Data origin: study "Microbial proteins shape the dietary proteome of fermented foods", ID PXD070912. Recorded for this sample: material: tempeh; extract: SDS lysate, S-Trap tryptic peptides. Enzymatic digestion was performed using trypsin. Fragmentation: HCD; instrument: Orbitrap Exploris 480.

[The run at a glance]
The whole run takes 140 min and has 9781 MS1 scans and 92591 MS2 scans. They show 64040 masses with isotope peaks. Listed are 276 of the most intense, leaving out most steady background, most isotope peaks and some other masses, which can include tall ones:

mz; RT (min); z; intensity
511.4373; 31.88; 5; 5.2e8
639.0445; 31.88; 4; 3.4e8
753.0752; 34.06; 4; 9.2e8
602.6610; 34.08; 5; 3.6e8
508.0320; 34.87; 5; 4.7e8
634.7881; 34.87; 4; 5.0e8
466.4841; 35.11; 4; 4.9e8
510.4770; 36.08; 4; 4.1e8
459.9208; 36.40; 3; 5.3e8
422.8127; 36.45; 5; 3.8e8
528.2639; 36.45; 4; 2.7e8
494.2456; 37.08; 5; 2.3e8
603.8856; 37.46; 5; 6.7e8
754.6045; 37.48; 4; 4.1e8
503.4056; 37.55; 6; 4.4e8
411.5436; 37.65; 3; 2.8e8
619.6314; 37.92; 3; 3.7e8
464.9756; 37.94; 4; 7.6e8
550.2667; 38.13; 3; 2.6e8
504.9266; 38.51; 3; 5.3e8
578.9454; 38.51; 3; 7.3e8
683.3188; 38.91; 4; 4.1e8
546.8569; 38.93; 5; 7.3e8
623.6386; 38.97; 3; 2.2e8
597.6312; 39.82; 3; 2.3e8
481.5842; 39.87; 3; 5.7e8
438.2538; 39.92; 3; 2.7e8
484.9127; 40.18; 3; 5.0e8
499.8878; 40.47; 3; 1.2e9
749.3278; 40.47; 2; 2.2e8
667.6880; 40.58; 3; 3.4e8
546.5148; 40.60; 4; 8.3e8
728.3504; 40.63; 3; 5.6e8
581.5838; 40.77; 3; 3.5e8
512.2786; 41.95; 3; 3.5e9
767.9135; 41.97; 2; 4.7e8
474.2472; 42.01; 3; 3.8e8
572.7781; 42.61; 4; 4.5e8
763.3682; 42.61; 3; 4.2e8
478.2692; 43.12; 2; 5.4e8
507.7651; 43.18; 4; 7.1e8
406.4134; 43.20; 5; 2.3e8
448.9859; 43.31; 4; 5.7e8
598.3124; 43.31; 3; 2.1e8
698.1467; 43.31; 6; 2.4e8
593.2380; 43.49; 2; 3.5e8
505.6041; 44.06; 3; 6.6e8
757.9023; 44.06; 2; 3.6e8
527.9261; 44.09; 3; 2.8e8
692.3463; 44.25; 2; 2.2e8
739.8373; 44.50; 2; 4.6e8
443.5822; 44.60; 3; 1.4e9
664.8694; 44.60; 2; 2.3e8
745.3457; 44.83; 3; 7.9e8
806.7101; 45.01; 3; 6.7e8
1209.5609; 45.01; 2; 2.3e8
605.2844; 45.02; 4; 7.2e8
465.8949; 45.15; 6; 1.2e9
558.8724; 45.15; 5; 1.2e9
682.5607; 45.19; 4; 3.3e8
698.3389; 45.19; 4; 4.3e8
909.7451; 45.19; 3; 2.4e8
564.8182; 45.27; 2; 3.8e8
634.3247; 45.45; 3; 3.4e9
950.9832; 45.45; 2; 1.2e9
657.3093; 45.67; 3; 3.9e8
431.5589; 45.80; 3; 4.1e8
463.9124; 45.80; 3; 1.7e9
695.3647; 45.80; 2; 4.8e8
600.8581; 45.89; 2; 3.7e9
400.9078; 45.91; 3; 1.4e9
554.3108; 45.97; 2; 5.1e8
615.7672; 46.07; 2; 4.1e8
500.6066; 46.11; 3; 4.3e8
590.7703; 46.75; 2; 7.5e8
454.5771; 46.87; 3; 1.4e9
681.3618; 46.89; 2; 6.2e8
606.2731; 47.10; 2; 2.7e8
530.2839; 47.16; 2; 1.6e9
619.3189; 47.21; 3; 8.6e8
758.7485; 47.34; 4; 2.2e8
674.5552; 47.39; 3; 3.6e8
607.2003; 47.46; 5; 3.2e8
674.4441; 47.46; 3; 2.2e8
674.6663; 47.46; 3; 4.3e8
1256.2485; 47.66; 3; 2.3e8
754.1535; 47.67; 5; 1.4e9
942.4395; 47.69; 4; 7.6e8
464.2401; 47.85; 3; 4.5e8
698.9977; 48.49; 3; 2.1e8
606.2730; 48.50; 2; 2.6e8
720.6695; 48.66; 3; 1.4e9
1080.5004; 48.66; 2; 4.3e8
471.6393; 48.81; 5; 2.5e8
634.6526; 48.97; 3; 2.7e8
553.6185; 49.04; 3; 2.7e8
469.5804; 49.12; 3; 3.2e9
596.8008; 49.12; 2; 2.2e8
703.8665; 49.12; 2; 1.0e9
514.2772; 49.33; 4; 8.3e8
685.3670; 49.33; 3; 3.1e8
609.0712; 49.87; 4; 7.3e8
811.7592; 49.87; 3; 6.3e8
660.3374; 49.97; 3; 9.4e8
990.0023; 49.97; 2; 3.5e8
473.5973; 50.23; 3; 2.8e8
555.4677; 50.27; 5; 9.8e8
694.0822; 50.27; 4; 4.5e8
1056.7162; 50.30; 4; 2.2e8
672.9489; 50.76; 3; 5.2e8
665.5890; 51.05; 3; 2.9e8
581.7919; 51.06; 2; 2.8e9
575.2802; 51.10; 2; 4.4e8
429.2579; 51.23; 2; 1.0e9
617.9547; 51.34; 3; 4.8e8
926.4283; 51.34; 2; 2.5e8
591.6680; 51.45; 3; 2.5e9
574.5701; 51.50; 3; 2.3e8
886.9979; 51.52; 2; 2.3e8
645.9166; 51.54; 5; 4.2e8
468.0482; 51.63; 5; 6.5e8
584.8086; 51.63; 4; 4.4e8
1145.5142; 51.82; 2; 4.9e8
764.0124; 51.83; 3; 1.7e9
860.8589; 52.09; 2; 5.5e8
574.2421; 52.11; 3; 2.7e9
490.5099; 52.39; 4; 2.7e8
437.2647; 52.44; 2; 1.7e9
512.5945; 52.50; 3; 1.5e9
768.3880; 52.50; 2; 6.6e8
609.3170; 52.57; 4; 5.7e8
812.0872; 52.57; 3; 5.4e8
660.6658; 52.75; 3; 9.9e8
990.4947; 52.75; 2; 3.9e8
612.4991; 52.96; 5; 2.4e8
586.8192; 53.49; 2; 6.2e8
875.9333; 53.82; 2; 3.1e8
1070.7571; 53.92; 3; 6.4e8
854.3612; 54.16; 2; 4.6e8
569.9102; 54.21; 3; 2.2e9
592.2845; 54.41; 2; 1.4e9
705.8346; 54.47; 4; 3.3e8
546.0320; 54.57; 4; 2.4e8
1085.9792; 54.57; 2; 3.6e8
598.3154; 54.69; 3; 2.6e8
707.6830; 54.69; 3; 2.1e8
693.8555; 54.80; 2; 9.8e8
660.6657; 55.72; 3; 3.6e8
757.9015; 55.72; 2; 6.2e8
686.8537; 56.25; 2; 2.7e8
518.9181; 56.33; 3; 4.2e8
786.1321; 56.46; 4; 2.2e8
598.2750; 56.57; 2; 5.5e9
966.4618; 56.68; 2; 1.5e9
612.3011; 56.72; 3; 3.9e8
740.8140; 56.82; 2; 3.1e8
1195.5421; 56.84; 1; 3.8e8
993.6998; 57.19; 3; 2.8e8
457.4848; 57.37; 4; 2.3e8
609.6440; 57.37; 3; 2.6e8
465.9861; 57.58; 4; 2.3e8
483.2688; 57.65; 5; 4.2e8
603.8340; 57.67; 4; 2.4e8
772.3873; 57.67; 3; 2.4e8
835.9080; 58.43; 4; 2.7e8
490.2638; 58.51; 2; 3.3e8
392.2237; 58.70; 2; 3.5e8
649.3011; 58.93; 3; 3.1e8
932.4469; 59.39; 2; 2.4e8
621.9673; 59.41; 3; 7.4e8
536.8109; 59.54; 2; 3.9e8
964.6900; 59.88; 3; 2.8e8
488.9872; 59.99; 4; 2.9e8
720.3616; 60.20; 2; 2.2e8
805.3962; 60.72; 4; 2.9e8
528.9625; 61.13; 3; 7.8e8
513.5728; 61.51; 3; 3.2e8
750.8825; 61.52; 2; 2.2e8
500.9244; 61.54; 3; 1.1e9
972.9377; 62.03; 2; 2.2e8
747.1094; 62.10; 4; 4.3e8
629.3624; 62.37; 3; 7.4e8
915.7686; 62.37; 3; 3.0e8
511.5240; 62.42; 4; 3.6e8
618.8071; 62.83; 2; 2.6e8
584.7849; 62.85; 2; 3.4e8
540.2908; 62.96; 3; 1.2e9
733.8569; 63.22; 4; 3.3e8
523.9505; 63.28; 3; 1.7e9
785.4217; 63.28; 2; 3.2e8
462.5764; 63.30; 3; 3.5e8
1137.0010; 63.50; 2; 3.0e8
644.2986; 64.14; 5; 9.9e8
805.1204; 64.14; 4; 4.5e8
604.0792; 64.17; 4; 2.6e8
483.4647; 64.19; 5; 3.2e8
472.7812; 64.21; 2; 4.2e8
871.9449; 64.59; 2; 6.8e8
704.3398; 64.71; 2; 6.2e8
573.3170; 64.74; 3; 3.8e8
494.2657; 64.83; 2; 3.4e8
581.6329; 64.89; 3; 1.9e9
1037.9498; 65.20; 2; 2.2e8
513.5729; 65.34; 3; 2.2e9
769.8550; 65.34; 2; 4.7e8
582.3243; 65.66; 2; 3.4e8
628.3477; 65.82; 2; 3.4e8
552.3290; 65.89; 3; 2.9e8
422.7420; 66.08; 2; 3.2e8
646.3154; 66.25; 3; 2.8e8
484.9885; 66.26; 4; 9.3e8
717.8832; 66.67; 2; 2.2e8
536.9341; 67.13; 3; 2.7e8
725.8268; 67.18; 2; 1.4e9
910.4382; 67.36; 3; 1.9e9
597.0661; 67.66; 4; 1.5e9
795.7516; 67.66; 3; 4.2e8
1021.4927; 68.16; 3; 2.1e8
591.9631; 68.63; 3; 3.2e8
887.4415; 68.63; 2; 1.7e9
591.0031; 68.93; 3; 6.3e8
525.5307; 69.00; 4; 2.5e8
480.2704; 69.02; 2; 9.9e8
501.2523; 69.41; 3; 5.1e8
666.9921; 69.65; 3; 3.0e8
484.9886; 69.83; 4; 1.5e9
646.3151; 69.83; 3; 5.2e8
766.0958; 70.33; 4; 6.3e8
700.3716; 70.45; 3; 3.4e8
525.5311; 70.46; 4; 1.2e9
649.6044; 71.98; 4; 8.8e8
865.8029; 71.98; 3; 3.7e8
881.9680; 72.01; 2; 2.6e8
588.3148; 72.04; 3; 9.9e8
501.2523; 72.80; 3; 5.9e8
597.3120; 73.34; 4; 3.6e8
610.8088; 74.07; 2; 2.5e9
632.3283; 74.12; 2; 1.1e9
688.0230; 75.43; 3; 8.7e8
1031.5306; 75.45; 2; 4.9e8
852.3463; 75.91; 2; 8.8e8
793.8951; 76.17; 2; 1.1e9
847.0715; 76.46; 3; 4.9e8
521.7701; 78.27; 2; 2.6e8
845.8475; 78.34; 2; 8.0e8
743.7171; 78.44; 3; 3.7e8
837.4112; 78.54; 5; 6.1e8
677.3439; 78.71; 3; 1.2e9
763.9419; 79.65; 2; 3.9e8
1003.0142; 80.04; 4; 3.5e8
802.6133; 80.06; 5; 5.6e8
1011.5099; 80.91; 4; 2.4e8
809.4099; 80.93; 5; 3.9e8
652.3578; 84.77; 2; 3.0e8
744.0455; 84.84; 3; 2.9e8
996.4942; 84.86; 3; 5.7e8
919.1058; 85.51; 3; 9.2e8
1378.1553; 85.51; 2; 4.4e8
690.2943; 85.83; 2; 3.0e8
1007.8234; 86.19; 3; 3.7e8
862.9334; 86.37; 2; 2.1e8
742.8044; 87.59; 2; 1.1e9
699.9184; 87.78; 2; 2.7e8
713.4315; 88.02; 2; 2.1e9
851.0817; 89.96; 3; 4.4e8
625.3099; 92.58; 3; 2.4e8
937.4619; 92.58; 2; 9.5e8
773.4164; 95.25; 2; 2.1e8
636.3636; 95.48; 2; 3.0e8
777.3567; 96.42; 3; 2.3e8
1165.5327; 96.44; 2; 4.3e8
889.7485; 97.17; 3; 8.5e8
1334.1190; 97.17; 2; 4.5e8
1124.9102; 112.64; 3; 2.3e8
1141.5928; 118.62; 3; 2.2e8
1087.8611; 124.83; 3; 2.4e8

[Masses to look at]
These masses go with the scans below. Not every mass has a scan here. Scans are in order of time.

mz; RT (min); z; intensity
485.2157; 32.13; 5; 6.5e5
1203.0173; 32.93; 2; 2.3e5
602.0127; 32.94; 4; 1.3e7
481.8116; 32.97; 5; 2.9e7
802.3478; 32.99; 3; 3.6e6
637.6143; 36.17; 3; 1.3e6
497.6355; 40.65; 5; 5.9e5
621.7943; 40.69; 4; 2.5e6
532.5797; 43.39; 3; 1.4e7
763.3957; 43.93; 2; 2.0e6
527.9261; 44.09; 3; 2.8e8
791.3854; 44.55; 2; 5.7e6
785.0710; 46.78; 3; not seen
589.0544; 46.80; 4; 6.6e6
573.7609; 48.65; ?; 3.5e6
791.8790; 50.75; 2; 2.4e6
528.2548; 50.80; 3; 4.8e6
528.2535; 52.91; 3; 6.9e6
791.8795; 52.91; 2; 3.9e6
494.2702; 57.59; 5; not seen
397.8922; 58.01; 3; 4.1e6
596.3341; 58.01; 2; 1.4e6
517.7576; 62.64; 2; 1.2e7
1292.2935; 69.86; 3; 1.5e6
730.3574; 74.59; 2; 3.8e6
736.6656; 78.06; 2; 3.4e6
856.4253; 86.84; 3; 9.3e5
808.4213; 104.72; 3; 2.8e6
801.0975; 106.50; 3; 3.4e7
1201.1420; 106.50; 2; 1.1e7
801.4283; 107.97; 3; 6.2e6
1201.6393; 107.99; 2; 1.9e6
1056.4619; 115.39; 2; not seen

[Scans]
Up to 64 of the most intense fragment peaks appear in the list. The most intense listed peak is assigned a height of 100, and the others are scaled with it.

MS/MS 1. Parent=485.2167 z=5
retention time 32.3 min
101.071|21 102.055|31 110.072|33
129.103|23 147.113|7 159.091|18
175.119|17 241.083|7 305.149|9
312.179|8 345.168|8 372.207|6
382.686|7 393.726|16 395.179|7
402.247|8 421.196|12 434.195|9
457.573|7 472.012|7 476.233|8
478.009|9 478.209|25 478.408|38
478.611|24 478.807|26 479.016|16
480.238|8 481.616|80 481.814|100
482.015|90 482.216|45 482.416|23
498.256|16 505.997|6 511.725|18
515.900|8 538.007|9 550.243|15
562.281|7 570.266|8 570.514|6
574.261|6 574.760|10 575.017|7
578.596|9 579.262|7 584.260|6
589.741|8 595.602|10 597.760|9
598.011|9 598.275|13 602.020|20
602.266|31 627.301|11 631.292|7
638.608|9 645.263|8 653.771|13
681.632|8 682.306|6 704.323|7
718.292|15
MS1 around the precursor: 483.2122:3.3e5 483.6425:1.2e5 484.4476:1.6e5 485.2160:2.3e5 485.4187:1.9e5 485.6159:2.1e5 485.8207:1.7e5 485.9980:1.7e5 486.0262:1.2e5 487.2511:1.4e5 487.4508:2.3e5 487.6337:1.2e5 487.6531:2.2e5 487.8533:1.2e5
Assigned peaks: a1 (101.071) | imm(E) (102.055) | imm(H) (110.072) | imm(W) (159.091) | y1 (175.119) | y4-H2O++ (305.149) | y2 (312.179) | b3-H2O (345.168) | y5++ (382.686) | precursor-H2O^5 (481.616) | precursor-NH3^5 (481.814) | precursor-NH3^5 isotope (482.015) | precursor-NH3^5 2nd isotope (482.216) | precursor-NH3^5 3rd isotope (482.416) | y3 (498.256) | y7++ (511.725) | b5-H2O (602.266) | y4 (627.301) | y9-NH3++ (631.292) | y10++ (704.323)
Top candidate: QPHQEEEHEQKEEHEWHR (prob. 90%)

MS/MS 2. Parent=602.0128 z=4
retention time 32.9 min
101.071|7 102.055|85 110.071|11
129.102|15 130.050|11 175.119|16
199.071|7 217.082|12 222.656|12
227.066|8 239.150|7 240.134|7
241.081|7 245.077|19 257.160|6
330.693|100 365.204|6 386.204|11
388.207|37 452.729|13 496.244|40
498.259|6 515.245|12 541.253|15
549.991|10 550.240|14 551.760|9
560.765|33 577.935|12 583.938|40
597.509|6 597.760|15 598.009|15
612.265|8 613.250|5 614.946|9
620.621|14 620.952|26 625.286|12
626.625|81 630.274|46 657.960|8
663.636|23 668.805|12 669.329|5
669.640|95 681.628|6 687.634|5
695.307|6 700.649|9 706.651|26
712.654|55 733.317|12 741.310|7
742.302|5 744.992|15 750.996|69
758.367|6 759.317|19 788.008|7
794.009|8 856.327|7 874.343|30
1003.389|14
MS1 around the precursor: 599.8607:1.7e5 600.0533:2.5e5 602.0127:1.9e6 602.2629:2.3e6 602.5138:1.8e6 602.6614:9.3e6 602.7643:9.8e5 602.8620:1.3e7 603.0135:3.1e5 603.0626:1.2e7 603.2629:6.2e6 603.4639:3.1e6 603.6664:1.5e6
Assigned peaks: imm(Q) (101.071) | imm(E) (102.055) | imm(H) (110.071) | y1 (175.119) | y3 (498.259) | y16++++ (549.991) | y16++++ isotope (550.240) | precursor-H2O++++ (597.509) | precursor-NH3++++ (597.760) | precursor-NH3++++ isotope (598.009) | y10-H2O++ (695.307)
Top candidate: [Gln->pyro-Glu]-QPHQEEEHEQKEEHEWHR (prob. 60%)
Probably mixed in: KQEEDEDEEQQRESEESEDSELRR [z=5] - b2 (257.160) | b3 (386.204) | b4 (515.245) | b5 (630.274) | b6 (759.317) | b7 (874.343) | b8 (1003.389)

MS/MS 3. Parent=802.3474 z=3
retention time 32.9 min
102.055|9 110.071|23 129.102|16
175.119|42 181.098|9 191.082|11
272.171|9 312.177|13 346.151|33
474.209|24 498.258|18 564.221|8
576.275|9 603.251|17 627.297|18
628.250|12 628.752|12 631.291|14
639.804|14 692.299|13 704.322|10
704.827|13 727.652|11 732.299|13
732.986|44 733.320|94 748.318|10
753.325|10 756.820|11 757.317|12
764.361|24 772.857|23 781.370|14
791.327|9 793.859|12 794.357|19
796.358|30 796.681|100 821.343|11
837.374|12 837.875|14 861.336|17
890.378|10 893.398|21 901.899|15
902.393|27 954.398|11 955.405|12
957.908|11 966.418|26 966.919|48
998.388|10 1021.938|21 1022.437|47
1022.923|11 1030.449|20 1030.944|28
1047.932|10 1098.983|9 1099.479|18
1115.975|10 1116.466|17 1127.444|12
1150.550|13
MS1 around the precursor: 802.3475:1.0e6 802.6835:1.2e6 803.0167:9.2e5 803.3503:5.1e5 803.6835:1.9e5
Against scan 1, the neutral mass is about 17.03 Da lighter. The peaks in common include that scan's y1, y2, y3, y4 and y10++.
Assigned peaks: imm(E) (102.055) | imm(H) (110.071) | y1 (175.119) | a2 (181.098) | b2-H2O (191.082) | y2 (312.177) | b3 (346.151) | b4 (474.209) | y3 (498.258) | b9++ (564.221) | b5 (603.251) | y4 (627.297) | b10++ (628.250) | b10++ isotope (628.752) | y9-NH3++ (631.291) | y9++ (639.804) | b11++ (692.299) | y10++ (704.322) | y10++ isotope (704.827) | b6 (732.299) | y16+++ (732.986) | y16+++ isotope (733.320) | b12-NH3++ (748.318) | b12++ (756.820) | b12++ isotope (757.317) | y5 (764.361) | y11++ (772.857) | precursor-H2O+++ (796.358) | precursor-NH3+++ (796.681) | b13++ (821.343) | y12++ (837.374) | y12++ isotope (837.875) | b7 (861.336) | y6 (893.398) | y13++ (901.899) | y13++ isotope (902.393) | b15++ (954.398) | y14-NH3++ (957.908) | y14++ (966.418) | y14++ isotope (966.919) | b8 (998.388) | y15-NH3++ (1021.938) | y7 (1022.437) | y15++ (1030.449) | y15++ isotope (1030.944) | y16++ (1098.983) | y16++ isotope (1099.479) | b17++ (1115.975) | b9 (1127.444) | y8 (1150.550)
Top candidate: [Gln->pyro-Glu]-QPHQEEEHEQKEEHEWHR (prob. 99%)

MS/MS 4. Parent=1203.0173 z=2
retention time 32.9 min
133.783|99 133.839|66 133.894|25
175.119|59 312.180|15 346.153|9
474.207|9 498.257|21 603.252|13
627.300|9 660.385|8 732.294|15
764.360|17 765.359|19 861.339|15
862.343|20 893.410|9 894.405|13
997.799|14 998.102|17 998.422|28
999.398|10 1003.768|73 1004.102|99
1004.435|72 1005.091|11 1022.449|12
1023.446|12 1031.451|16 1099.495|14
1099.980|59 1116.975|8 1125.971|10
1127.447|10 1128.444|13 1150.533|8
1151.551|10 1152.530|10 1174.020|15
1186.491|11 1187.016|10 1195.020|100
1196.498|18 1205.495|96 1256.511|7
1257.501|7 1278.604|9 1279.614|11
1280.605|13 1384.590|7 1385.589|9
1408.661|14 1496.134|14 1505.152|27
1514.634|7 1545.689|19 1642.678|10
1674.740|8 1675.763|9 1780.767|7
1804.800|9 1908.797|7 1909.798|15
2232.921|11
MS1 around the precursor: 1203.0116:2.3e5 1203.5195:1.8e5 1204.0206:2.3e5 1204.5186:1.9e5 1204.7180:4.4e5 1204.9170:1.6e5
The same neutral mass as scan 3, at another charge and at about the same time. Shared peaks include that scan's y1, y2, y3, y4, y5, y6, y7 and y8.
Assigned peaks: y1 (175.119) | y2 (312.180) | b3 (346.153) | b4 (474.207) | y3 (498.257) | b5 (603.252) | y4 (627.300) | b6 (732.294) | y5 (764.360) | b7 (861.339) | y6 (893.410) | y7-H2O (1004.435) | y7 (1022.449) | y7 isotope (1023.446) | b9 (1127.447) | b9 isotope (1128.444) | y8 (1150.533) | y9 (1278.604) | y9 isotope (1279.614)
Top candidate: [Gln->pyro-Glu]-QPHQEEEHEQKEEHEWHR (prob. 99%)

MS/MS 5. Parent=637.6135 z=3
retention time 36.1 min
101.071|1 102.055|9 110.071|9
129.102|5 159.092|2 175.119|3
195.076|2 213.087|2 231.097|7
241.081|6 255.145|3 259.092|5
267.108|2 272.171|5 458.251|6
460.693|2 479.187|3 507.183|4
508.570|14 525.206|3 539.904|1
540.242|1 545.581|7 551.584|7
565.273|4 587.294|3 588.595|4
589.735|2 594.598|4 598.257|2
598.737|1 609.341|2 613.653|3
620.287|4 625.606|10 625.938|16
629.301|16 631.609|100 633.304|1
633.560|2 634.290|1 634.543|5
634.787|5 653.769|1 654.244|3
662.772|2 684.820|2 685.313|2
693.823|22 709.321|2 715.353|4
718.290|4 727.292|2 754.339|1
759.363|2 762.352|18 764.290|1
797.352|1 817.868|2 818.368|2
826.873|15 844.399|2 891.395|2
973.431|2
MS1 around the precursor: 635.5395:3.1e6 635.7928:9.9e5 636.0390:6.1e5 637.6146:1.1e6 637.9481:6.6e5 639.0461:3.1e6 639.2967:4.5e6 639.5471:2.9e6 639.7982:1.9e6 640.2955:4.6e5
Assigned peaks: imm(Q) (101.071) | a1 (102.055) | imm(H) (110.071) | imm(W) (159.092) | y1 (175.119) | a2 (231.097) | b2-H2O (241.081) | y2-NH3 (255.145) | b2 (259.092) | int EH (267.108) | y2 (272.171) | y3 (458.251) | b7-H2O++ (460.693) | b4-H2O (507.183) | y11+++ (508.570) | y12+++ (551.584) | y8++ (565.273) | y4 (587.294) | b9-H2O++ (589.735) | y13+++ (594.598) | y9++ (629.301) | precursor-H2O+++ (631.609) | b10-H2O++ (653.769) | b10++ (662.772) | y10-H2O++ (684.820) | y10-NH3++ (685.313) | y10++ (693.823) | y5 (715.353) | b11-H2O++ (718.290) | b11++ (727.292) | y11++ (762.352) | b6-H2O (764.290) | y12-H2O++ (817.868) | y12-H2O++ isotope (818.368) | y12++ (826.873) | y6 (844.399) | y13++ (891.395) | y7 (973.431)
Top candidate: EEEHEQREEQEWPR (prob. 99%)

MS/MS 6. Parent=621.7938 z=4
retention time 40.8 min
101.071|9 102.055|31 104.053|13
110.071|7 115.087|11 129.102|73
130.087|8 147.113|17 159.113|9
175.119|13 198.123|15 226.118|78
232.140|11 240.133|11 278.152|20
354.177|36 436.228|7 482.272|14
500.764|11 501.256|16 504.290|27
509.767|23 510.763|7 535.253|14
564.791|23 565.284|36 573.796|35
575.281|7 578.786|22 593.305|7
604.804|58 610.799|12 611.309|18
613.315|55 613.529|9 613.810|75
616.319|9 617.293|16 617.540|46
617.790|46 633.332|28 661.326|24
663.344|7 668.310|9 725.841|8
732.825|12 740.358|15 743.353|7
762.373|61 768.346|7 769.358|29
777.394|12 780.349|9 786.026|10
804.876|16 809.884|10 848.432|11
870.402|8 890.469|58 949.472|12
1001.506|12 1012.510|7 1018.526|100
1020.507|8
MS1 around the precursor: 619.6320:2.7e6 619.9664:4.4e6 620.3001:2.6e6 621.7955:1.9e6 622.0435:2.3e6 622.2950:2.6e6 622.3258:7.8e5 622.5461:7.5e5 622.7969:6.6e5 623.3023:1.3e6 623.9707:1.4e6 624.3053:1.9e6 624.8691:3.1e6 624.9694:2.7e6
Assigned peaks: imm(E) (102.055) | imm(M) (104.053) | y1-H2O (129.102) | y1-NH3 (130.087) | y1 (147.113) | b2-H2O (240.133) | y2 (278.152) | y10++ (510.763) | y5 (535.253) | y11++ (575.281) | y12++ (610.799) | b5 (616.319) | precursor-H2O++++ (617.293) | precursor-NH3++++ (617.540) | precursor-NH3++++ isotope (617.790) | y13++ (661.326) | y6 (663.344) | b12++ (668.310) | y14++ (725.841) | b13++ (732.825) | b14++ (768.346) | y15++ (769.358) | y7 (777.394) | y22+++ (786.026) | y16++ (804.876) | y8 (848.432) | y17++ (870.402) | y9 (949.472) | y10 (1020.507)
Top candidate: KEETKEMASETAEATANKAGEMK (prob. 99%)

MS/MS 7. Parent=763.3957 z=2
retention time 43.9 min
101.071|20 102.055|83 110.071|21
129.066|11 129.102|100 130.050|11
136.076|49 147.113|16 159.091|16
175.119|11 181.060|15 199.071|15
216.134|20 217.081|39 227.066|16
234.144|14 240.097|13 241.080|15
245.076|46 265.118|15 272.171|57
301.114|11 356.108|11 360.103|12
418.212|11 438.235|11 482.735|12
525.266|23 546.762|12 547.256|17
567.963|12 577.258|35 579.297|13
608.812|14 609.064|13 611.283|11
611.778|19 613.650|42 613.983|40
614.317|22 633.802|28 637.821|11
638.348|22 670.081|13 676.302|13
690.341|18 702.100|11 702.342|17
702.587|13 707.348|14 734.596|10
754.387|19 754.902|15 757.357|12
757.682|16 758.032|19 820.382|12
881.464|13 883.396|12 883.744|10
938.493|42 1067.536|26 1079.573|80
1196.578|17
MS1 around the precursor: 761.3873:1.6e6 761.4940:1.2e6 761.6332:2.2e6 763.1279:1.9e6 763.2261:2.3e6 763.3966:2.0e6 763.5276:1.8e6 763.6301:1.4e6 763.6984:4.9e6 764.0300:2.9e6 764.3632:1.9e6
Assigned peaks: imm(E) (102.055) | imm(H) (110.071) | y1-H2O (129.102) | y1 (147.113) | b4-H2O (301.114) | b11++ (577.258) | b12++ (633.802) | b13++ (690.341) | precursor-H2O++ (754.387) | y9 (1079.573)
Top candidate: GSSSKPDELHDIIK (prob. 90%)
Probably mixed in: KQGQHQQQEEEGGSVLSGFSK [z=3] - y2 (234.144) | y4 (438.235) | y5 (525.266) | b5 (579.297) | y6 (638.348) | y10 (938.493) | y11 (1067.536) | y12 (1196.578)

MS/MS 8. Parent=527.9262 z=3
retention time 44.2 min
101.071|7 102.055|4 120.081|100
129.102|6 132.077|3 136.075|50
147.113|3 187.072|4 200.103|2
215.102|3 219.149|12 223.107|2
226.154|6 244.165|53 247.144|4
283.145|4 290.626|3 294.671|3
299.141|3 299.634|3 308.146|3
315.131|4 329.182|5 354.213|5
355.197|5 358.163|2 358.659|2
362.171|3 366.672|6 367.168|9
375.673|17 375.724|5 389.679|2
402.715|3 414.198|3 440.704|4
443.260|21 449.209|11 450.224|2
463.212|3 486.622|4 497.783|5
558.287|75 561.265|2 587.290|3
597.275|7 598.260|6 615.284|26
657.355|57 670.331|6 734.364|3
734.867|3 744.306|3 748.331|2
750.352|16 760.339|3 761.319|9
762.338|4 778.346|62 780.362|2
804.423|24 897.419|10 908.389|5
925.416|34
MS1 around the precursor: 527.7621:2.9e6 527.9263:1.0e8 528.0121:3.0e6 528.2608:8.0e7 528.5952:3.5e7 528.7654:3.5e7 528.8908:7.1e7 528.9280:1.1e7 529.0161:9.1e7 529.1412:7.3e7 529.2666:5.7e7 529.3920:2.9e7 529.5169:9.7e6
Assigned peaks: imm(Q) (101.071) | imm(E) (102.055) | imm(F) (120.081) | y1-H2O (129.102) | imm(Y) (136.075) | y1 (147.113) | int DA (187.072) | int AQ (200.103) | int VD (215.102) | int FV-CO (219.149) | y2-H2O (226.154) | y2 (244.165) | int FV (247.144) | b5-H2O++ (299.141) | b5-NH3++ (299.634) | b5++ (308.146) | int DAQ (315.131) | y6++ (329.182) | y3-H2O (354.213) | y3-NH3 (355.197) | int FVD (362.171) | b6++ (389.679) | y7++ (402.715) | int VDAQ (414.198) | y4 (443.260) | b7++ (463.212) | y5 (558.287) | a5 (587.290) | b5-H2O (597.275) | b5-NH3 (598.260) | b5 (615.284) | y6 (657.355) | y11++ (670.331) | y12++ (734.364) | y12++ isotope (734.867) | a6 (750.352) | b6-H2O (760.339) | b6-NH3 (761.319) | b6 (778.346) | y7 (804.423) | a7 (897.419) | b7-NH3 (908.389) | b7 (925.416)
Top candidate: NQRESYFVDAQPK (prob. 99%)

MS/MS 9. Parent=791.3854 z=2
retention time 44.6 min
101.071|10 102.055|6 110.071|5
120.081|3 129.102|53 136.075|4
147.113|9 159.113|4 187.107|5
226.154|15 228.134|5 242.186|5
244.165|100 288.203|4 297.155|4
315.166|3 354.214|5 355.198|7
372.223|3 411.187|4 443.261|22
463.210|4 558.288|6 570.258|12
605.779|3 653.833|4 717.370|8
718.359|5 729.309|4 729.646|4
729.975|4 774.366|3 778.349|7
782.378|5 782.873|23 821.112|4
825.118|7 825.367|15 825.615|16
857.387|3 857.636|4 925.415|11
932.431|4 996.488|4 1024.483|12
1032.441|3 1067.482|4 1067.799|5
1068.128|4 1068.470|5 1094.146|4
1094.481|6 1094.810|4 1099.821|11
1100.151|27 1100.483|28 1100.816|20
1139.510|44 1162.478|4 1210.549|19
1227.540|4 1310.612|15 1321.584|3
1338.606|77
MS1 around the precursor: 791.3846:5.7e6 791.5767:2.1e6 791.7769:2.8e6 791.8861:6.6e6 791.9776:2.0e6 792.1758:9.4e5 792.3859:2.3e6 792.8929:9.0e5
Same neutral mass as scan 8, at another charge and at about the same time. Recurring here: scan 8's b6, b7, b7++, y1, y2, y4 and y5.
Assigned peaks: imm(Q) (101.071) | imm(E) (102.055) | imm(F) (120.081) | y1-H2O (129.102) | imm(Y) (136.075) | y1 (147.113) | y2-H2O (226.154) | y2 (244.165) | int AQP (297.155) | y3-H2O (354.214) | y3-NH3 (355.198) | y3 (372.223) | y4 (443.261) | b7++ (463.210) | y5 (558.288) | b9++ (570.258) | b10++ (605.779) | b6 (778.349) | precursor-H2O++ (782.378) | precursor-NH3++ (782.873) | b7 (925.415) | a8 (996.488) | b8 (1024.483) | b9 (1139.510) | b10 (1210.549) | a11 (1310.612) | b11-NH3 (1321.584) | b11 (1338.606)
Top candidate: NQRESYFVDAQPK (prob. 99%)

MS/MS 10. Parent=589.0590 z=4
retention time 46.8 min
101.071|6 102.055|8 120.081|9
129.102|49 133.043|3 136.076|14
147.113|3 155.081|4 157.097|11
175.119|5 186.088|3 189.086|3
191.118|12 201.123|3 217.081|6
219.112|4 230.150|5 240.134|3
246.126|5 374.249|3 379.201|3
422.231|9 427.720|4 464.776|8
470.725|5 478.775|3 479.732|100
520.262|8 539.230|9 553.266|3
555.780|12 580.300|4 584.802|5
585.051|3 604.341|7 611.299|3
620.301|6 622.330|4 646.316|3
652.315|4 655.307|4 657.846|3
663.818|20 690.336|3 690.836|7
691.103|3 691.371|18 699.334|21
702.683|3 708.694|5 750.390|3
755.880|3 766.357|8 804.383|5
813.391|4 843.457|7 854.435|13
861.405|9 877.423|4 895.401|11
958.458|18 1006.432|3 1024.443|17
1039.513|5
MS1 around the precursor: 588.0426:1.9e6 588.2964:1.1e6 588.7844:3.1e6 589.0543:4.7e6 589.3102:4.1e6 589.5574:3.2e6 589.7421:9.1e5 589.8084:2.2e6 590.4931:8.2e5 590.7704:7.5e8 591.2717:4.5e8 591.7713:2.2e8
Assigned peaks: imm(Q) (101.071) | imm(E) (102.055) | imm(Y) (136.076) | y1 (175.119) | b2 (230.150) | y3 (374.249) | b7++ (422.231) | y7++ (427.720) | b8++ (478.775) | y9++ (520.262) | y10++ (555.780) | precursor-NH3++++ (584.802) | precursor-NH3++++ isotope (585.051) | y5 (604.341) | y11-H2O++ (611.299) | y11++ (620.301) | b11++ (622.330) | y12-NH3++ (655.307) | b12++ (657.846) | y12++ (663.818) | y13-H2O++ (690.336) | y6 (691.371) | y13++ (699.334) | y19+++ (708.694) | b14++ (750.390) | y14++ (755.880) | y15-H2O++ (804.383) | y15++ (813.391) | b7 (843.457) | y7 (854.435) | y16++ (877.423) | y9 (1039.513)
Top candidate: TKEKLQDIASEAGQYSTEKAR (prob. 90%)

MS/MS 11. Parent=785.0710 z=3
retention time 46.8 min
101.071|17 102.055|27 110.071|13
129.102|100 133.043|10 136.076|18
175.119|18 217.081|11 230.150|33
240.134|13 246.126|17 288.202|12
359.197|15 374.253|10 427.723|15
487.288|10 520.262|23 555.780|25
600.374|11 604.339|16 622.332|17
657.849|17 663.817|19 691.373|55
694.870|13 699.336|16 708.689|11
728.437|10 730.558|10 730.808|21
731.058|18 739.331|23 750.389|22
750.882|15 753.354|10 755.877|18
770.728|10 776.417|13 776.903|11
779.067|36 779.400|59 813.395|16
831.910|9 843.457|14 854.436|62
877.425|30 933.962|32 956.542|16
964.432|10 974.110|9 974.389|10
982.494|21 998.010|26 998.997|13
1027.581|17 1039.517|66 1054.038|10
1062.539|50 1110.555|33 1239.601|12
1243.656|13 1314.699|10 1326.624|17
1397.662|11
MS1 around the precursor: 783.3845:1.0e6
The same neutral mass as scan 10, at another charge and at about the same time. The peaks in common include that scan's y9++, y10++, y12++, y13++, y14++, y15++, y16++ and y19+++.
Assigned peaks: imm(Q) (101.071) | imm(E) (102.055) | imm(Y) (136.076) | y1 (175.119) | int SE (217.081) | b2 (230.150) | b3 (359.197) | y3 (374.253) | y7++ (427.723) | b4 (487.288) | y9++ (520.262) | y10++ (555.780) | b5 (600.374) | y5 (604.339) | b11++ (622.332) | b12++ (657.849) | y12++ (663.817) | y6 (691.373) | y13++ (699.336) | y19+++ (708.689) | b6 (728.437) | b14++ (750.389) | y14++ (755.877) | precursor-H2O+++ (779.067) | precursor-NH3+++ (779.400) | y15++ (813.395) | b7 (843.457) | y7 (854.436) | y16++ (877.425) | y17++ (933.962) | b8 (956.542) | y8 (982.494) | y18++ (998.010) | b9 (1027.581) | y9 (1039.517) | y19++ (1062.539) | y10 (1110.555) | y11 (1239.601) | b11 (1243.656) | b12 (1314.699) | y12 (1326.624) | y13 (1397.662)
Top candidate: TKEKLQDIASEAGQYSTEKAR (prob. 99%)

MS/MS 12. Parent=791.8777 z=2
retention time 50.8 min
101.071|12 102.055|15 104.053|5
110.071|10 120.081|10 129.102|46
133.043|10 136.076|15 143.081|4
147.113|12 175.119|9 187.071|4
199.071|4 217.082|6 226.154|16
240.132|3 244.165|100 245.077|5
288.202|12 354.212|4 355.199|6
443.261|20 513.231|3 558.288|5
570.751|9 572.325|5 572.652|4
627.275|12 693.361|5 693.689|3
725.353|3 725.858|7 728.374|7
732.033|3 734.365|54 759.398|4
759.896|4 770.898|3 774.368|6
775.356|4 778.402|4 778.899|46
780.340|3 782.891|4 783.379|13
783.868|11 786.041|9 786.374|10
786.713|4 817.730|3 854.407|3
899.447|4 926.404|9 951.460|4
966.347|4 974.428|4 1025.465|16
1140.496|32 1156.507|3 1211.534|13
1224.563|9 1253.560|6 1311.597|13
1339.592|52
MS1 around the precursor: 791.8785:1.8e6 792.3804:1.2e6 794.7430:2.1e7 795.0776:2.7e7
Relative to scan 8, this peptide measures about 0.98 Da heavier. Shared peaks include scan 8's y1, y2, y4, y5 and y12++. Shifted by that mass: scan 8's b7 to 926.404.
Assigned peaks: imm(Q) (101.071) | imm(E) (102.055) | imm(F) (120.081) | y1-H2O (129.102) | imm(Y) (136.076) | y1 (147.113) | int DA (187.071) | int ES-H2O (199.071) | int ES (217.082) | y2-H2O (226.154) | y2 (244.165) | y3-H2O (354.212) | y3-NH3 (355.199) | y4 (443.261) | y5 (558.288) | b9++ (570.751) | y12-H2O++ (725.353) | y12-NH3++ (725.858) | y12++ (734.365) | b7 (926.404) | b8 (1025.465) | b9 (1140.496) | b10 (1211.534) | a11 (1311.597) | b11 (1339.592)
Top candidate: N[Deamidated]QRESYFVDAQPK (prob. 98%)

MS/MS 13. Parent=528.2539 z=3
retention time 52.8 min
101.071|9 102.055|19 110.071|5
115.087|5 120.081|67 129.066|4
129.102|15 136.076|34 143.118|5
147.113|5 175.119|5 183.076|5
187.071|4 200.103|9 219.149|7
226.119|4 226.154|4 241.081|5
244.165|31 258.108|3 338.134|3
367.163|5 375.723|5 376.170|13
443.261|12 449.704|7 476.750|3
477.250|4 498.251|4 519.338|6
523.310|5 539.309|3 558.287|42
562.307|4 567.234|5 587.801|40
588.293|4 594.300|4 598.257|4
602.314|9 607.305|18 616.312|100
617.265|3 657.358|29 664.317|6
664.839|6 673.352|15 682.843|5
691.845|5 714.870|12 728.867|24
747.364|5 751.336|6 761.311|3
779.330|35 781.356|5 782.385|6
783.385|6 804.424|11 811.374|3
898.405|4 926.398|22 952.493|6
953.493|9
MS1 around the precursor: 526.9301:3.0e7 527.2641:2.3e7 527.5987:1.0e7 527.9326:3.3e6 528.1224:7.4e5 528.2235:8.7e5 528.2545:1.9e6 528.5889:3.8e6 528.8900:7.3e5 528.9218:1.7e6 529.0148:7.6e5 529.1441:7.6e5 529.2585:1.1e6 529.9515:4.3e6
Same neutral mass as scan 12, at another charge, but 2 min later. Recurring here: that scan's b7, y1, y2, y4 and y5.
Assigned peaks: imm(Q) (101.071) | imm(E) (102.055) | imm(F) (120.081) | y1-H2O (129.102) | imm(Y) (136.076) | y1 (147.113) | y2-H2O (226.154) | y2 (244.165) | y4 (443.261) | y5 (558.287) | b5-H2O (598.257) | y6 (657.358) | a6 (751.336) | b6 (779.330) | y7 (804.424) | a7 (898.405) | b7 (926.398)
Top candidate: N[Deamidated]QRESYFVDAQPK (prob. 90%); alternatively NQ[Deamidated]RESYFVDAQPK (prob. 10%)

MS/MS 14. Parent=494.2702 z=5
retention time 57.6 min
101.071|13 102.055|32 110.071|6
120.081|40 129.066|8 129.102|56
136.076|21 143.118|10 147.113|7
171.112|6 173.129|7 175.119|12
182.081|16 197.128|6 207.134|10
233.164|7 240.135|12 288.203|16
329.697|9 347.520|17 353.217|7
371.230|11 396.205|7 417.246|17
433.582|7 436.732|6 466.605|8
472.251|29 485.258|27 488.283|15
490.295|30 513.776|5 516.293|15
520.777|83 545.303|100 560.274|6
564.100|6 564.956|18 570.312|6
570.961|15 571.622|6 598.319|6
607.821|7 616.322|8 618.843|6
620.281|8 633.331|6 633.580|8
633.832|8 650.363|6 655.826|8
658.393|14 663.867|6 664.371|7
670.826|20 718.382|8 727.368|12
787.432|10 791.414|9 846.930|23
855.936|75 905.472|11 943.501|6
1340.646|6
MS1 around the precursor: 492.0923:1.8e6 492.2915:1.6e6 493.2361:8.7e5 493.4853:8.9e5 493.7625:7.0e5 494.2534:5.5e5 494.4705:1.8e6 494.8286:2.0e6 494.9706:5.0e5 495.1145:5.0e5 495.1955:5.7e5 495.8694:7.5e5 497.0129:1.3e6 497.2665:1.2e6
Assigned peaks: int GA-CO (101.071) | a1 (102.055) | int GA (129.066) | int AV-CO (143.118) | int AV (171.112) | y1 (175.119) | b2-H2O (240.135) | y2 (288.203) | y6++ (329.697) | b3-H2O (353.217) | b3 (371.230) | y3 (417.246) | y13+++ (472.251) | b13+++ (485.258) | y4 (488.283) | y5 (545.303) | b16+++ (570.961) | y6 (658.393) | b13-H2O++ (718.382) | b16-H2O++ (846.930) | b16++ (855.936) | b17++ (905.472)
Top candidate: EKLPADKAVTREDAEGVIGAELR (prob. 90%)

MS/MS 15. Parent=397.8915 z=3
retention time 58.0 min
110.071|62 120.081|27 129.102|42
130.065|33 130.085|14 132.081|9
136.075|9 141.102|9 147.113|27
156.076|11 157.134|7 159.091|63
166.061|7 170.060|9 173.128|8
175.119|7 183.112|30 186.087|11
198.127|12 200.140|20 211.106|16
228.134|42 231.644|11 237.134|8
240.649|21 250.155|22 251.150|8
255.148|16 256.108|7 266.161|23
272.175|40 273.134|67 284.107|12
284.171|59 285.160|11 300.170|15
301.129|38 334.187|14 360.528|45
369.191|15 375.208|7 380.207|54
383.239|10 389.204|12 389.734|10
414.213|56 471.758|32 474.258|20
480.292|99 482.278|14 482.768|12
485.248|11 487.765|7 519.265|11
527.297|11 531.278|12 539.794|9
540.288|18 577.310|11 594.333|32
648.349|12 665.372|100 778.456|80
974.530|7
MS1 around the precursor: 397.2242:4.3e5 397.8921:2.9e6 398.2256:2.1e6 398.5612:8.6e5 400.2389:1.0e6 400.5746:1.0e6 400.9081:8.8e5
Assigned peaks: imm(H) (110.071) | y1-H2O (129.102) | y1-NH3 (130.085) | y1 (147.113) | imm(W) (159.091) | int AN (186.087) | a2 (200.140) | b2-NH3 (211.106) | b2 (228.134) | int VH (237.134) | y4++ (240.649) | y2-H2O (266.161) | int WL-CO (272.175) | int NW-CO (273.134) | y2 (284.171) | int WL (300.170) | int NW (301.129) | int PVH (334.187) | y3 (383.239) | y7++ (389.734) | b3 (414.213) | y8-NH3++ (474.258) | y4 (480.292) | y8++ (482.768) | int NWLA (485.248) | b4 (527.297) | y9-NH3++ (531.278) | y9++ (539.794) | y5-NH3 (577.310) | y5 (594.333) | y6-NH3 (648.349) | y6 (665.372) | y7 (778.456)
Top candidate: INWLANPVHK (prob. 99%)

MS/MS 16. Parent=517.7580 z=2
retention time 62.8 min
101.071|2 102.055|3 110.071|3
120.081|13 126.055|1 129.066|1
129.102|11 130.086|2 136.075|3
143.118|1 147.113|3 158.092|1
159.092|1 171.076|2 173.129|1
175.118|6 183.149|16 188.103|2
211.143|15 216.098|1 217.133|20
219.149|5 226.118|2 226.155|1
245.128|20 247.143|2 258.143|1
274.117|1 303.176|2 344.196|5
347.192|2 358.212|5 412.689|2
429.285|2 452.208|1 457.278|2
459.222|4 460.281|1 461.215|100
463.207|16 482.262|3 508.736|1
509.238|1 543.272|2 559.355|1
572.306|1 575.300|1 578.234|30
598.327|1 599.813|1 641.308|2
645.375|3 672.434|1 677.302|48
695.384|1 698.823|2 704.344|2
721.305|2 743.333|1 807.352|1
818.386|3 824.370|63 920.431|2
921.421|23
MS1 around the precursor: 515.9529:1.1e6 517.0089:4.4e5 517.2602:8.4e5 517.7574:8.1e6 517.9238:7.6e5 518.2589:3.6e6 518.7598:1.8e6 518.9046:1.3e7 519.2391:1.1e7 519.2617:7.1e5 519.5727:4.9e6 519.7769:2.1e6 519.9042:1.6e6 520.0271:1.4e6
Assigned peaks: int GA-CO (101.071) | imm(F) (120.081) | int GA (129.066) | y1-NH3 (158.092) | y1 (175.118) | a2 (183.149) | b2 (211.143) | int PF-CO (217.133) | int FV-CO (219.149) | int PF (245.128) | int FV (247.143) | y3 (303.176) | int PFV (344.196) | b3 (358.212) | y7++ (412.689) | a4 (429.285) | y8-H2O++ (452.208) | b4 (457.278) | int PFVD (459.222) | y8++ (461.215) | y4 (463.207) | precursor-NH3++ (509.238) | b5 (572.306) | y5 (578.234) | y6 (677.302) | y7 (824.370) | y8 (921.421)
Top candidate: LPFVDC[Carbamidomethyl]GAR (prob. 99%)

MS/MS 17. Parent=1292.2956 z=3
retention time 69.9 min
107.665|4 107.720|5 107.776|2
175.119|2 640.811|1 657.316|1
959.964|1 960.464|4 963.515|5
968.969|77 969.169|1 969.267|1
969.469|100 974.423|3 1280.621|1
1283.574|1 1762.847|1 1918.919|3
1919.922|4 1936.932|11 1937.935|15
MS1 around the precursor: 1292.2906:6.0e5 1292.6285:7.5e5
Assigned peaks: no assignments
Top candidate: not identified

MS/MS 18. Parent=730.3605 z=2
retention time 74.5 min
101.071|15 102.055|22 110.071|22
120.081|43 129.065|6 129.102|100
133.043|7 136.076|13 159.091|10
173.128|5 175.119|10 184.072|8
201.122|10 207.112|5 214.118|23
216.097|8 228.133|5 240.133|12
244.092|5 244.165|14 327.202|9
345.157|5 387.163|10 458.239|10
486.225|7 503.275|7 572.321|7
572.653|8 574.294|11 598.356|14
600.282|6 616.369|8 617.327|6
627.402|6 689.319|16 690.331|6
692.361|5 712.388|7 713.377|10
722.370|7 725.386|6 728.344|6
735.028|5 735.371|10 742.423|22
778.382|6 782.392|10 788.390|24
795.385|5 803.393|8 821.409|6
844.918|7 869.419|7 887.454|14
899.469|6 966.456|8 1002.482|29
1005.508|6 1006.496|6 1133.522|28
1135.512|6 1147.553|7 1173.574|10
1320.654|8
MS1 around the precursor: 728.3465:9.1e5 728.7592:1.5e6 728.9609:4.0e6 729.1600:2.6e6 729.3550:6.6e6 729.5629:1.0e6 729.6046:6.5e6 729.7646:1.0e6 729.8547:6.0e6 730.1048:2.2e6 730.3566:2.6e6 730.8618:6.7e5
Assigned peaks: imm(Q) (101.071) | imm(E) (102.055) | y1 (175.119) | b3 (214.118) | b4 (327.202) | b5 (458.239) | y4-NH3 (486.225) | y5 (574.294) | y6 (689.319) | y7 (788.390) | y8 (887.454) | y9 (1002.482) | y10 (1133.522)
Top candidate: GGVIMDVVDAEQAR (prob. 99%)

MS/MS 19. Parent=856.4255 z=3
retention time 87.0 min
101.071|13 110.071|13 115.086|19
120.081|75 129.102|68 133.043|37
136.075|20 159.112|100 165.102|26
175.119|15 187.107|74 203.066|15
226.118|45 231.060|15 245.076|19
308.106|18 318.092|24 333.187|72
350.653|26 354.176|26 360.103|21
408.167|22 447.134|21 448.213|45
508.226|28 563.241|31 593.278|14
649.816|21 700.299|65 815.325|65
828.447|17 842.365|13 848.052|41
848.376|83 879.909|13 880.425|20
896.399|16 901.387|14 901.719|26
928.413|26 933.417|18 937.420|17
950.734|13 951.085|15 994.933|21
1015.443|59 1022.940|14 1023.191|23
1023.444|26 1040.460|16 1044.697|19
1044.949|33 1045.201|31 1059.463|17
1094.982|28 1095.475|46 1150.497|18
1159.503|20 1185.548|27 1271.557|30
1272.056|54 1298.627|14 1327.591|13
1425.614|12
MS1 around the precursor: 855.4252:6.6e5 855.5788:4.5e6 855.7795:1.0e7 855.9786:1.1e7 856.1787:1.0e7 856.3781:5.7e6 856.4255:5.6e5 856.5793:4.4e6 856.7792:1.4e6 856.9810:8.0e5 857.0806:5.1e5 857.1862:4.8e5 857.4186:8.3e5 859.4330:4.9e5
Assigned peaks: imm(Q) (101.071) | imm(C(cam)) (133.043) | imm(Y) (136.075) | y1 (175.119) | y6++ (408.167) | y8++ (508.226) | y6 (815.325) | y7 (928.413) | y8 (1015.443)
Top candidate: KELADQLM[Oxidation]GQIVPLSLQ[Deamidated]MYGC[Carbamidomethyl]R (prob. 35%)

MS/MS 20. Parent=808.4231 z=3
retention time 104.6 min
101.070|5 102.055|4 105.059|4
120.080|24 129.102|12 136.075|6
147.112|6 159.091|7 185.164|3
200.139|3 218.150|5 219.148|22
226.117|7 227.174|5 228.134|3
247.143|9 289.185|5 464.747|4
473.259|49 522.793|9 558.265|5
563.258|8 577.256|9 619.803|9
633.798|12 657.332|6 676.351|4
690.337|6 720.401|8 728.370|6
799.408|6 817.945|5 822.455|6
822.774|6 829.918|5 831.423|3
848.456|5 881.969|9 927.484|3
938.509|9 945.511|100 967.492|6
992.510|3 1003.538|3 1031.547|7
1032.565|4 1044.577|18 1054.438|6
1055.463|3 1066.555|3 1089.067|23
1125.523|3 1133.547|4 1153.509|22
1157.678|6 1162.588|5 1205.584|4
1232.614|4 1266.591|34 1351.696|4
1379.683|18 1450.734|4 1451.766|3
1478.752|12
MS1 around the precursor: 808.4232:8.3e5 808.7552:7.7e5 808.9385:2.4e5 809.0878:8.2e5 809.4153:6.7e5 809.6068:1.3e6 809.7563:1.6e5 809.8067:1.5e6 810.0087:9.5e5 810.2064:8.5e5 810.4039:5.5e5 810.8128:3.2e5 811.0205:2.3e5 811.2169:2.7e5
Assigned peaks: imm(Q) (101.070) | imm(E) (102.055) | imm(F) (120.080) | y1-H2O (129.102) | y1 (147.112) | y2-H2O (200.139) | y2 (218.150) | a2 (219.148) | int PQ (226.117) | int LI (227.174) | b2 (247.143) | y3 (289.185) | y9-NH3++ (464.747) | y9++ (473.259) | y10++ (522.793) | int PQNFA (558.265) | int PQNFAV (657.332) | y7 (720.401) | y16++ (817.945) | y8-NH3 (831.423) | y8 (848.456) | y17++ (881.969) | y18++ (938.509) | y9 (945.511) | y20++ (1031.547) | y10 (1044.577) | b10 (1054.438) | y21++ (1089.067) | b11 (1153.509) | y11 (1157.678) | y22++ (1162.588) | b12 (1266.591) | b13 (1379.683) | b14 (1478.752)
Top candidate: VFDGELQEGGVLIVPQNFAVAAK, carrying a sodium ion in place of a proton (+21.982 Da) at an undetermined site (prob. 90%)

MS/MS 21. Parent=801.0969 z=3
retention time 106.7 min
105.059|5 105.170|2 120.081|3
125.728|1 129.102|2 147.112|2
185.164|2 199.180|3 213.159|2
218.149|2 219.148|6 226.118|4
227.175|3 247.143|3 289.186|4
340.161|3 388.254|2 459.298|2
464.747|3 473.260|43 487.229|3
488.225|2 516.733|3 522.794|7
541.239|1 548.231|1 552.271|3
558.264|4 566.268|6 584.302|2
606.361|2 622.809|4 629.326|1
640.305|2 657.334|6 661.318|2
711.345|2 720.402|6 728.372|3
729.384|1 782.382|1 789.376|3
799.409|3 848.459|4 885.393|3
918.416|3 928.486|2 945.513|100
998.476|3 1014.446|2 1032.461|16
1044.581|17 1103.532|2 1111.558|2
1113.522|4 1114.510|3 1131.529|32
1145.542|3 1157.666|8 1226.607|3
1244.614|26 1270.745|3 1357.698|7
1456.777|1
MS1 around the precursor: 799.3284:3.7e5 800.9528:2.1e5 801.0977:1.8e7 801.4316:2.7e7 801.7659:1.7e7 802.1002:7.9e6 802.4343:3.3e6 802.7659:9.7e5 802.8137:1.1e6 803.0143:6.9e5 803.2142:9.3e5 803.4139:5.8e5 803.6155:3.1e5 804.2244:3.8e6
Compared with scan 20, the neutral mass is about 21.98 Da lighter. Shared peaks include that scan's y3, y7, y8, y9, y9++, y10, y10++ and y11. Moved by the same mass: scan 20's b10 to 1032.461, b11 to 1131.529, b12 to 1244.614, b13 to 1357.698, b14 to 1456.777.
Assigned peaks: imm(F) (120.081) | y1-H2O (129.102) | y1 (147.112) | int VL-CO (185.164) | int LI-CO (199.180) | int VL (213.159) | y2 (218.149) | a2 (219.148) | int PQ (226.118) | int LI (227.175) | b2 (247.143) | y3 (289.186) | int PQN (340.161) | y4 (388.254) | y9-NH3++ (464.747) | y9++ (473.260) | int PQNF (487.229) | y10++ (522.794) | b5 (548.231) | int PQNFA (558.264) | y6 (606.361) | int PQNFAV (657.334) | b6 (661.318) | y7 (720.402) | b7 (789.376) | y8 (848.459) | b8 (918.416) | y9-NH3 (928.486) | y9 (945.513) | b10-H2O (1014.446) | b10 (1032.461) | y10 (1044.581) | a11 (1103.532) | b11-H2O (1113.522) | b11-NH3 (1114.510) | b11 (1131.529) | y11 (1157.666) | b12-H2O (1226.607) | b12 (1244.614) | y12 (1270.745) | b13 (1357.698) | b14 (1456.777)
Top candidate: VFDGELQEGGVLIVPQNFAVAAK (prob. 99%)

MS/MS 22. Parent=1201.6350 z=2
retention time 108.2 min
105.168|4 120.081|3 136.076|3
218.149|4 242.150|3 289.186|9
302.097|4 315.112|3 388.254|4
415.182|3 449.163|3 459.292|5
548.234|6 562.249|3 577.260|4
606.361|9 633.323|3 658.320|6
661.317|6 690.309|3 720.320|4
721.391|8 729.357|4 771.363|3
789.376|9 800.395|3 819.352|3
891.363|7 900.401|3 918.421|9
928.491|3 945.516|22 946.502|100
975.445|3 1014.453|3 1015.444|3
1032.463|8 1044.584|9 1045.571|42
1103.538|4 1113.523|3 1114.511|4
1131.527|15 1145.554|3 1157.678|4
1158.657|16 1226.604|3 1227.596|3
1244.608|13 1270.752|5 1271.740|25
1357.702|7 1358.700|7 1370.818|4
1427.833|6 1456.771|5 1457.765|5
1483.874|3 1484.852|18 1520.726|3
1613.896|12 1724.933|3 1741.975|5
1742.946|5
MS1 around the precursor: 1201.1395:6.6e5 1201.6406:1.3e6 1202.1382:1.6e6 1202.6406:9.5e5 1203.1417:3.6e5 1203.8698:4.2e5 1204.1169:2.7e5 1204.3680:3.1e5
Against scan 21, this peptide measures about 0.99 Da heavier. Recurring here: scan 21's b11, b12, b13, b14, y2, y3, y4 and y6. Shifted by that mass: scan 21's y7 to 721.391, y9 to 946.502, y10 to 1045.571, y11 to 1158.657, y12 to 1271.740.
Assigned peaks: imm(F) (120.081) | y2 (218.149) | int LQ (242.150) | y3 (289.186) | int DGE (302.097) | y4 (388.254) | int DGEL (415.182) | y5 (459.292) | b5 (548.234) | y6 (606.361) | a6 (633.323) | int PQN[Deamidated]FAV (658.320) | b6 (661.317) | y7 (721.391) | b7-H2O (771.363) | b7 (789.376) | b8-H2O (900.401) | b8 (918.421) | y9 (946.502) | b9 (975.445) | b10-H2O (1014.453) | b10-NH3 (1015.444) | b10 (1032.463) | y10 (1045.571) | a11 (1103.538) | b11-H2O (1113.523) | b11-NH3 (1114.511) | b11 (1131.527) | y11 (1158.657) | b12-H2O (1226.604) | b12-NH3 (1227.596) | b12 (1244.608) | y12 (1271.740) | b13 (1357.702) | b13 isotope (1358.700) | y13 (1370.818) | y14 (1427.833) | b14 (1456.771) | b14 isotope (1457.765) | y15 (1484.852) | y16 (1613.896) | y17-NH3 (1724.933) | y17 (1741.975)
Top candidate: VFDGELQEGGVLIVPQN[Deamidated]FAVAAK (prob. 98%)

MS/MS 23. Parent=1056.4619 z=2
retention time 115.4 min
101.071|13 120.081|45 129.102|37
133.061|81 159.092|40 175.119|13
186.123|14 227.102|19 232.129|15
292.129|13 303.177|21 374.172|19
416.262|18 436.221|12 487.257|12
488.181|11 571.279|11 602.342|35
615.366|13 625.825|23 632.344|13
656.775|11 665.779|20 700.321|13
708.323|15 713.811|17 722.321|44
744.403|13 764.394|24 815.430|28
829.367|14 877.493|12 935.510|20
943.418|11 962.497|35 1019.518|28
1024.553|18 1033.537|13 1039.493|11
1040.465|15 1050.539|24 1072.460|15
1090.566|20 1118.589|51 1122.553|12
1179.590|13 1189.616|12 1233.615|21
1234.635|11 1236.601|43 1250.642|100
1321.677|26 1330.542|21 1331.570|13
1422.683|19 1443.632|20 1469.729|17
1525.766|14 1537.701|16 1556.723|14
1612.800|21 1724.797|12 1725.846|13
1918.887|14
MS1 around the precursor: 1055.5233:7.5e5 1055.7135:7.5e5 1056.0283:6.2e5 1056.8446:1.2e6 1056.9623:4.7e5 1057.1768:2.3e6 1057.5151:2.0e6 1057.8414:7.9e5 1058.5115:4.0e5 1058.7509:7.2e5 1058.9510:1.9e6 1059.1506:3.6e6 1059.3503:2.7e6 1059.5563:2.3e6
Assigned peaks: imm(Q) (101.071) | imm(F) (120.081) | imm(W) (159.092) | y1 (175.119) | y2 (303.177) | y3 (416.262) | int DWGE (488.181) | y4 (602.342) | y7 (935.510) | y8 (1050.539) | y9 (1179.590) | y10 (1236.601) | y11 (1422.683) | y12 (1537.701)
Top candidate: N[Ammonia-loss]SWGFDWGEDGYIWIQR (prob. 50%); alternatively NSWGEDWGEDGYIWIQR at M+1 (prob. 15%)

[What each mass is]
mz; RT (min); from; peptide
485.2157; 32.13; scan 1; QPHQEEEHEQKEEHEWHR
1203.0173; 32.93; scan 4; [Gln->pyro-Glu]-QPHQEEEHEQKEEHEWHR
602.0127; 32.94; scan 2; [Gln->pyro-Glu]-QPHQEEEHEQKEEHEWHR (uncertain)
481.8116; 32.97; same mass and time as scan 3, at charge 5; [Gln->pyro-Glu]-QPHQEEEHEQKEEHEWHR
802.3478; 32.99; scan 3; [Gln->pyro-Glu]-QPHQEEEHEQKEEHEWHR
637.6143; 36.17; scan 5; EEEHEQREEQEWPR
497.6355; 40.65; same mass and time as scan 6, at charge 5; KEETKEMASETAEATANKAGEMK
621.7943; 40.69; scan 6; KEETKEMASETAEATANKAGEMK
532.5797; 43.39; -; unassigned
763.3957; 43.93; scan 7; GSSSKPDELHDIIK
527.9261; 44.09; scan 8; NQRESYFVDAQPK
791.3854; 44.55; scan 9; NQRESYFVDAQPK
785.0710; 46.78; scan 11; TKEKLQDIASEAGQYSTEKAR
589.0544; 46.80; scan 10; TKEKLQDIASEAGQYSTEKAR
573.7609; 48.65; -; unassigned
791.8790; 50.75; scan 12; N[Deamidated]QRESYFVDAQPK
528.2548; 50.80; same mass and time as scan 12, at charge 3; N[Deamidated]QRESYFVDAQPK
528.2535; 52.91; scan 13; N[Deamidated]QRESYFVDAQPK (site uncertain)
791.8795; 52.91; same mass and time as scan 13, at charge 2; N[Deamidated]QRESYFVDAQPK (site uncertain)
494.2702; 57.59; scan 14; EKLPADKAVTREDAEGVIGAELR
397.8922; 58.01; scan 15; INWLANPVHK
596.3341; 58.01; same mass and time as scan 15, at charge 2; INWLANPVHK
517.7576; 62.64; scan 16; LPFVDC[Carbamidomethyl]GAR
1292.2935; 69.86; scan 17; unassigned
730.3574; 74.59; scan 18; GGVIMDVVDAEQAR
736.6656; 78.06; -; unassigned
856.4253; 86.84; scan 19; KELADQLM[Oxidation]GQIVPLSLQ[Deamidated]MYGC[Carbamidomethyl]R (only a guess)
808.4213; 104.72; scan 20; VFDGELQEGGVLIVPQNFAVAAK plus a sodium ion in place of a proton (+21.982 Da), site not determined
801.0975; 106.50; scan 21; VFDGELQEGGVLIVPQNFAVAAK
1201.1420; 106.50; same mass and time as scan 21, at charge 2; VFDGELQEGGVLIVPQNFAVAAK
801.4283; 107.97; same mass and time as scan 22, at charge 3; VFDGELQEGGVLIVPQN[Deamidated]FAVAAK
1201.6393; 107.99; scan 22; VFDGELQEGGVLIVPQN[Deamidated]FAVAAK
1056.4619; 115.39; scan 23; N[Ammonia-loss]SWGFDWGEDGYIWIQR (uncertain)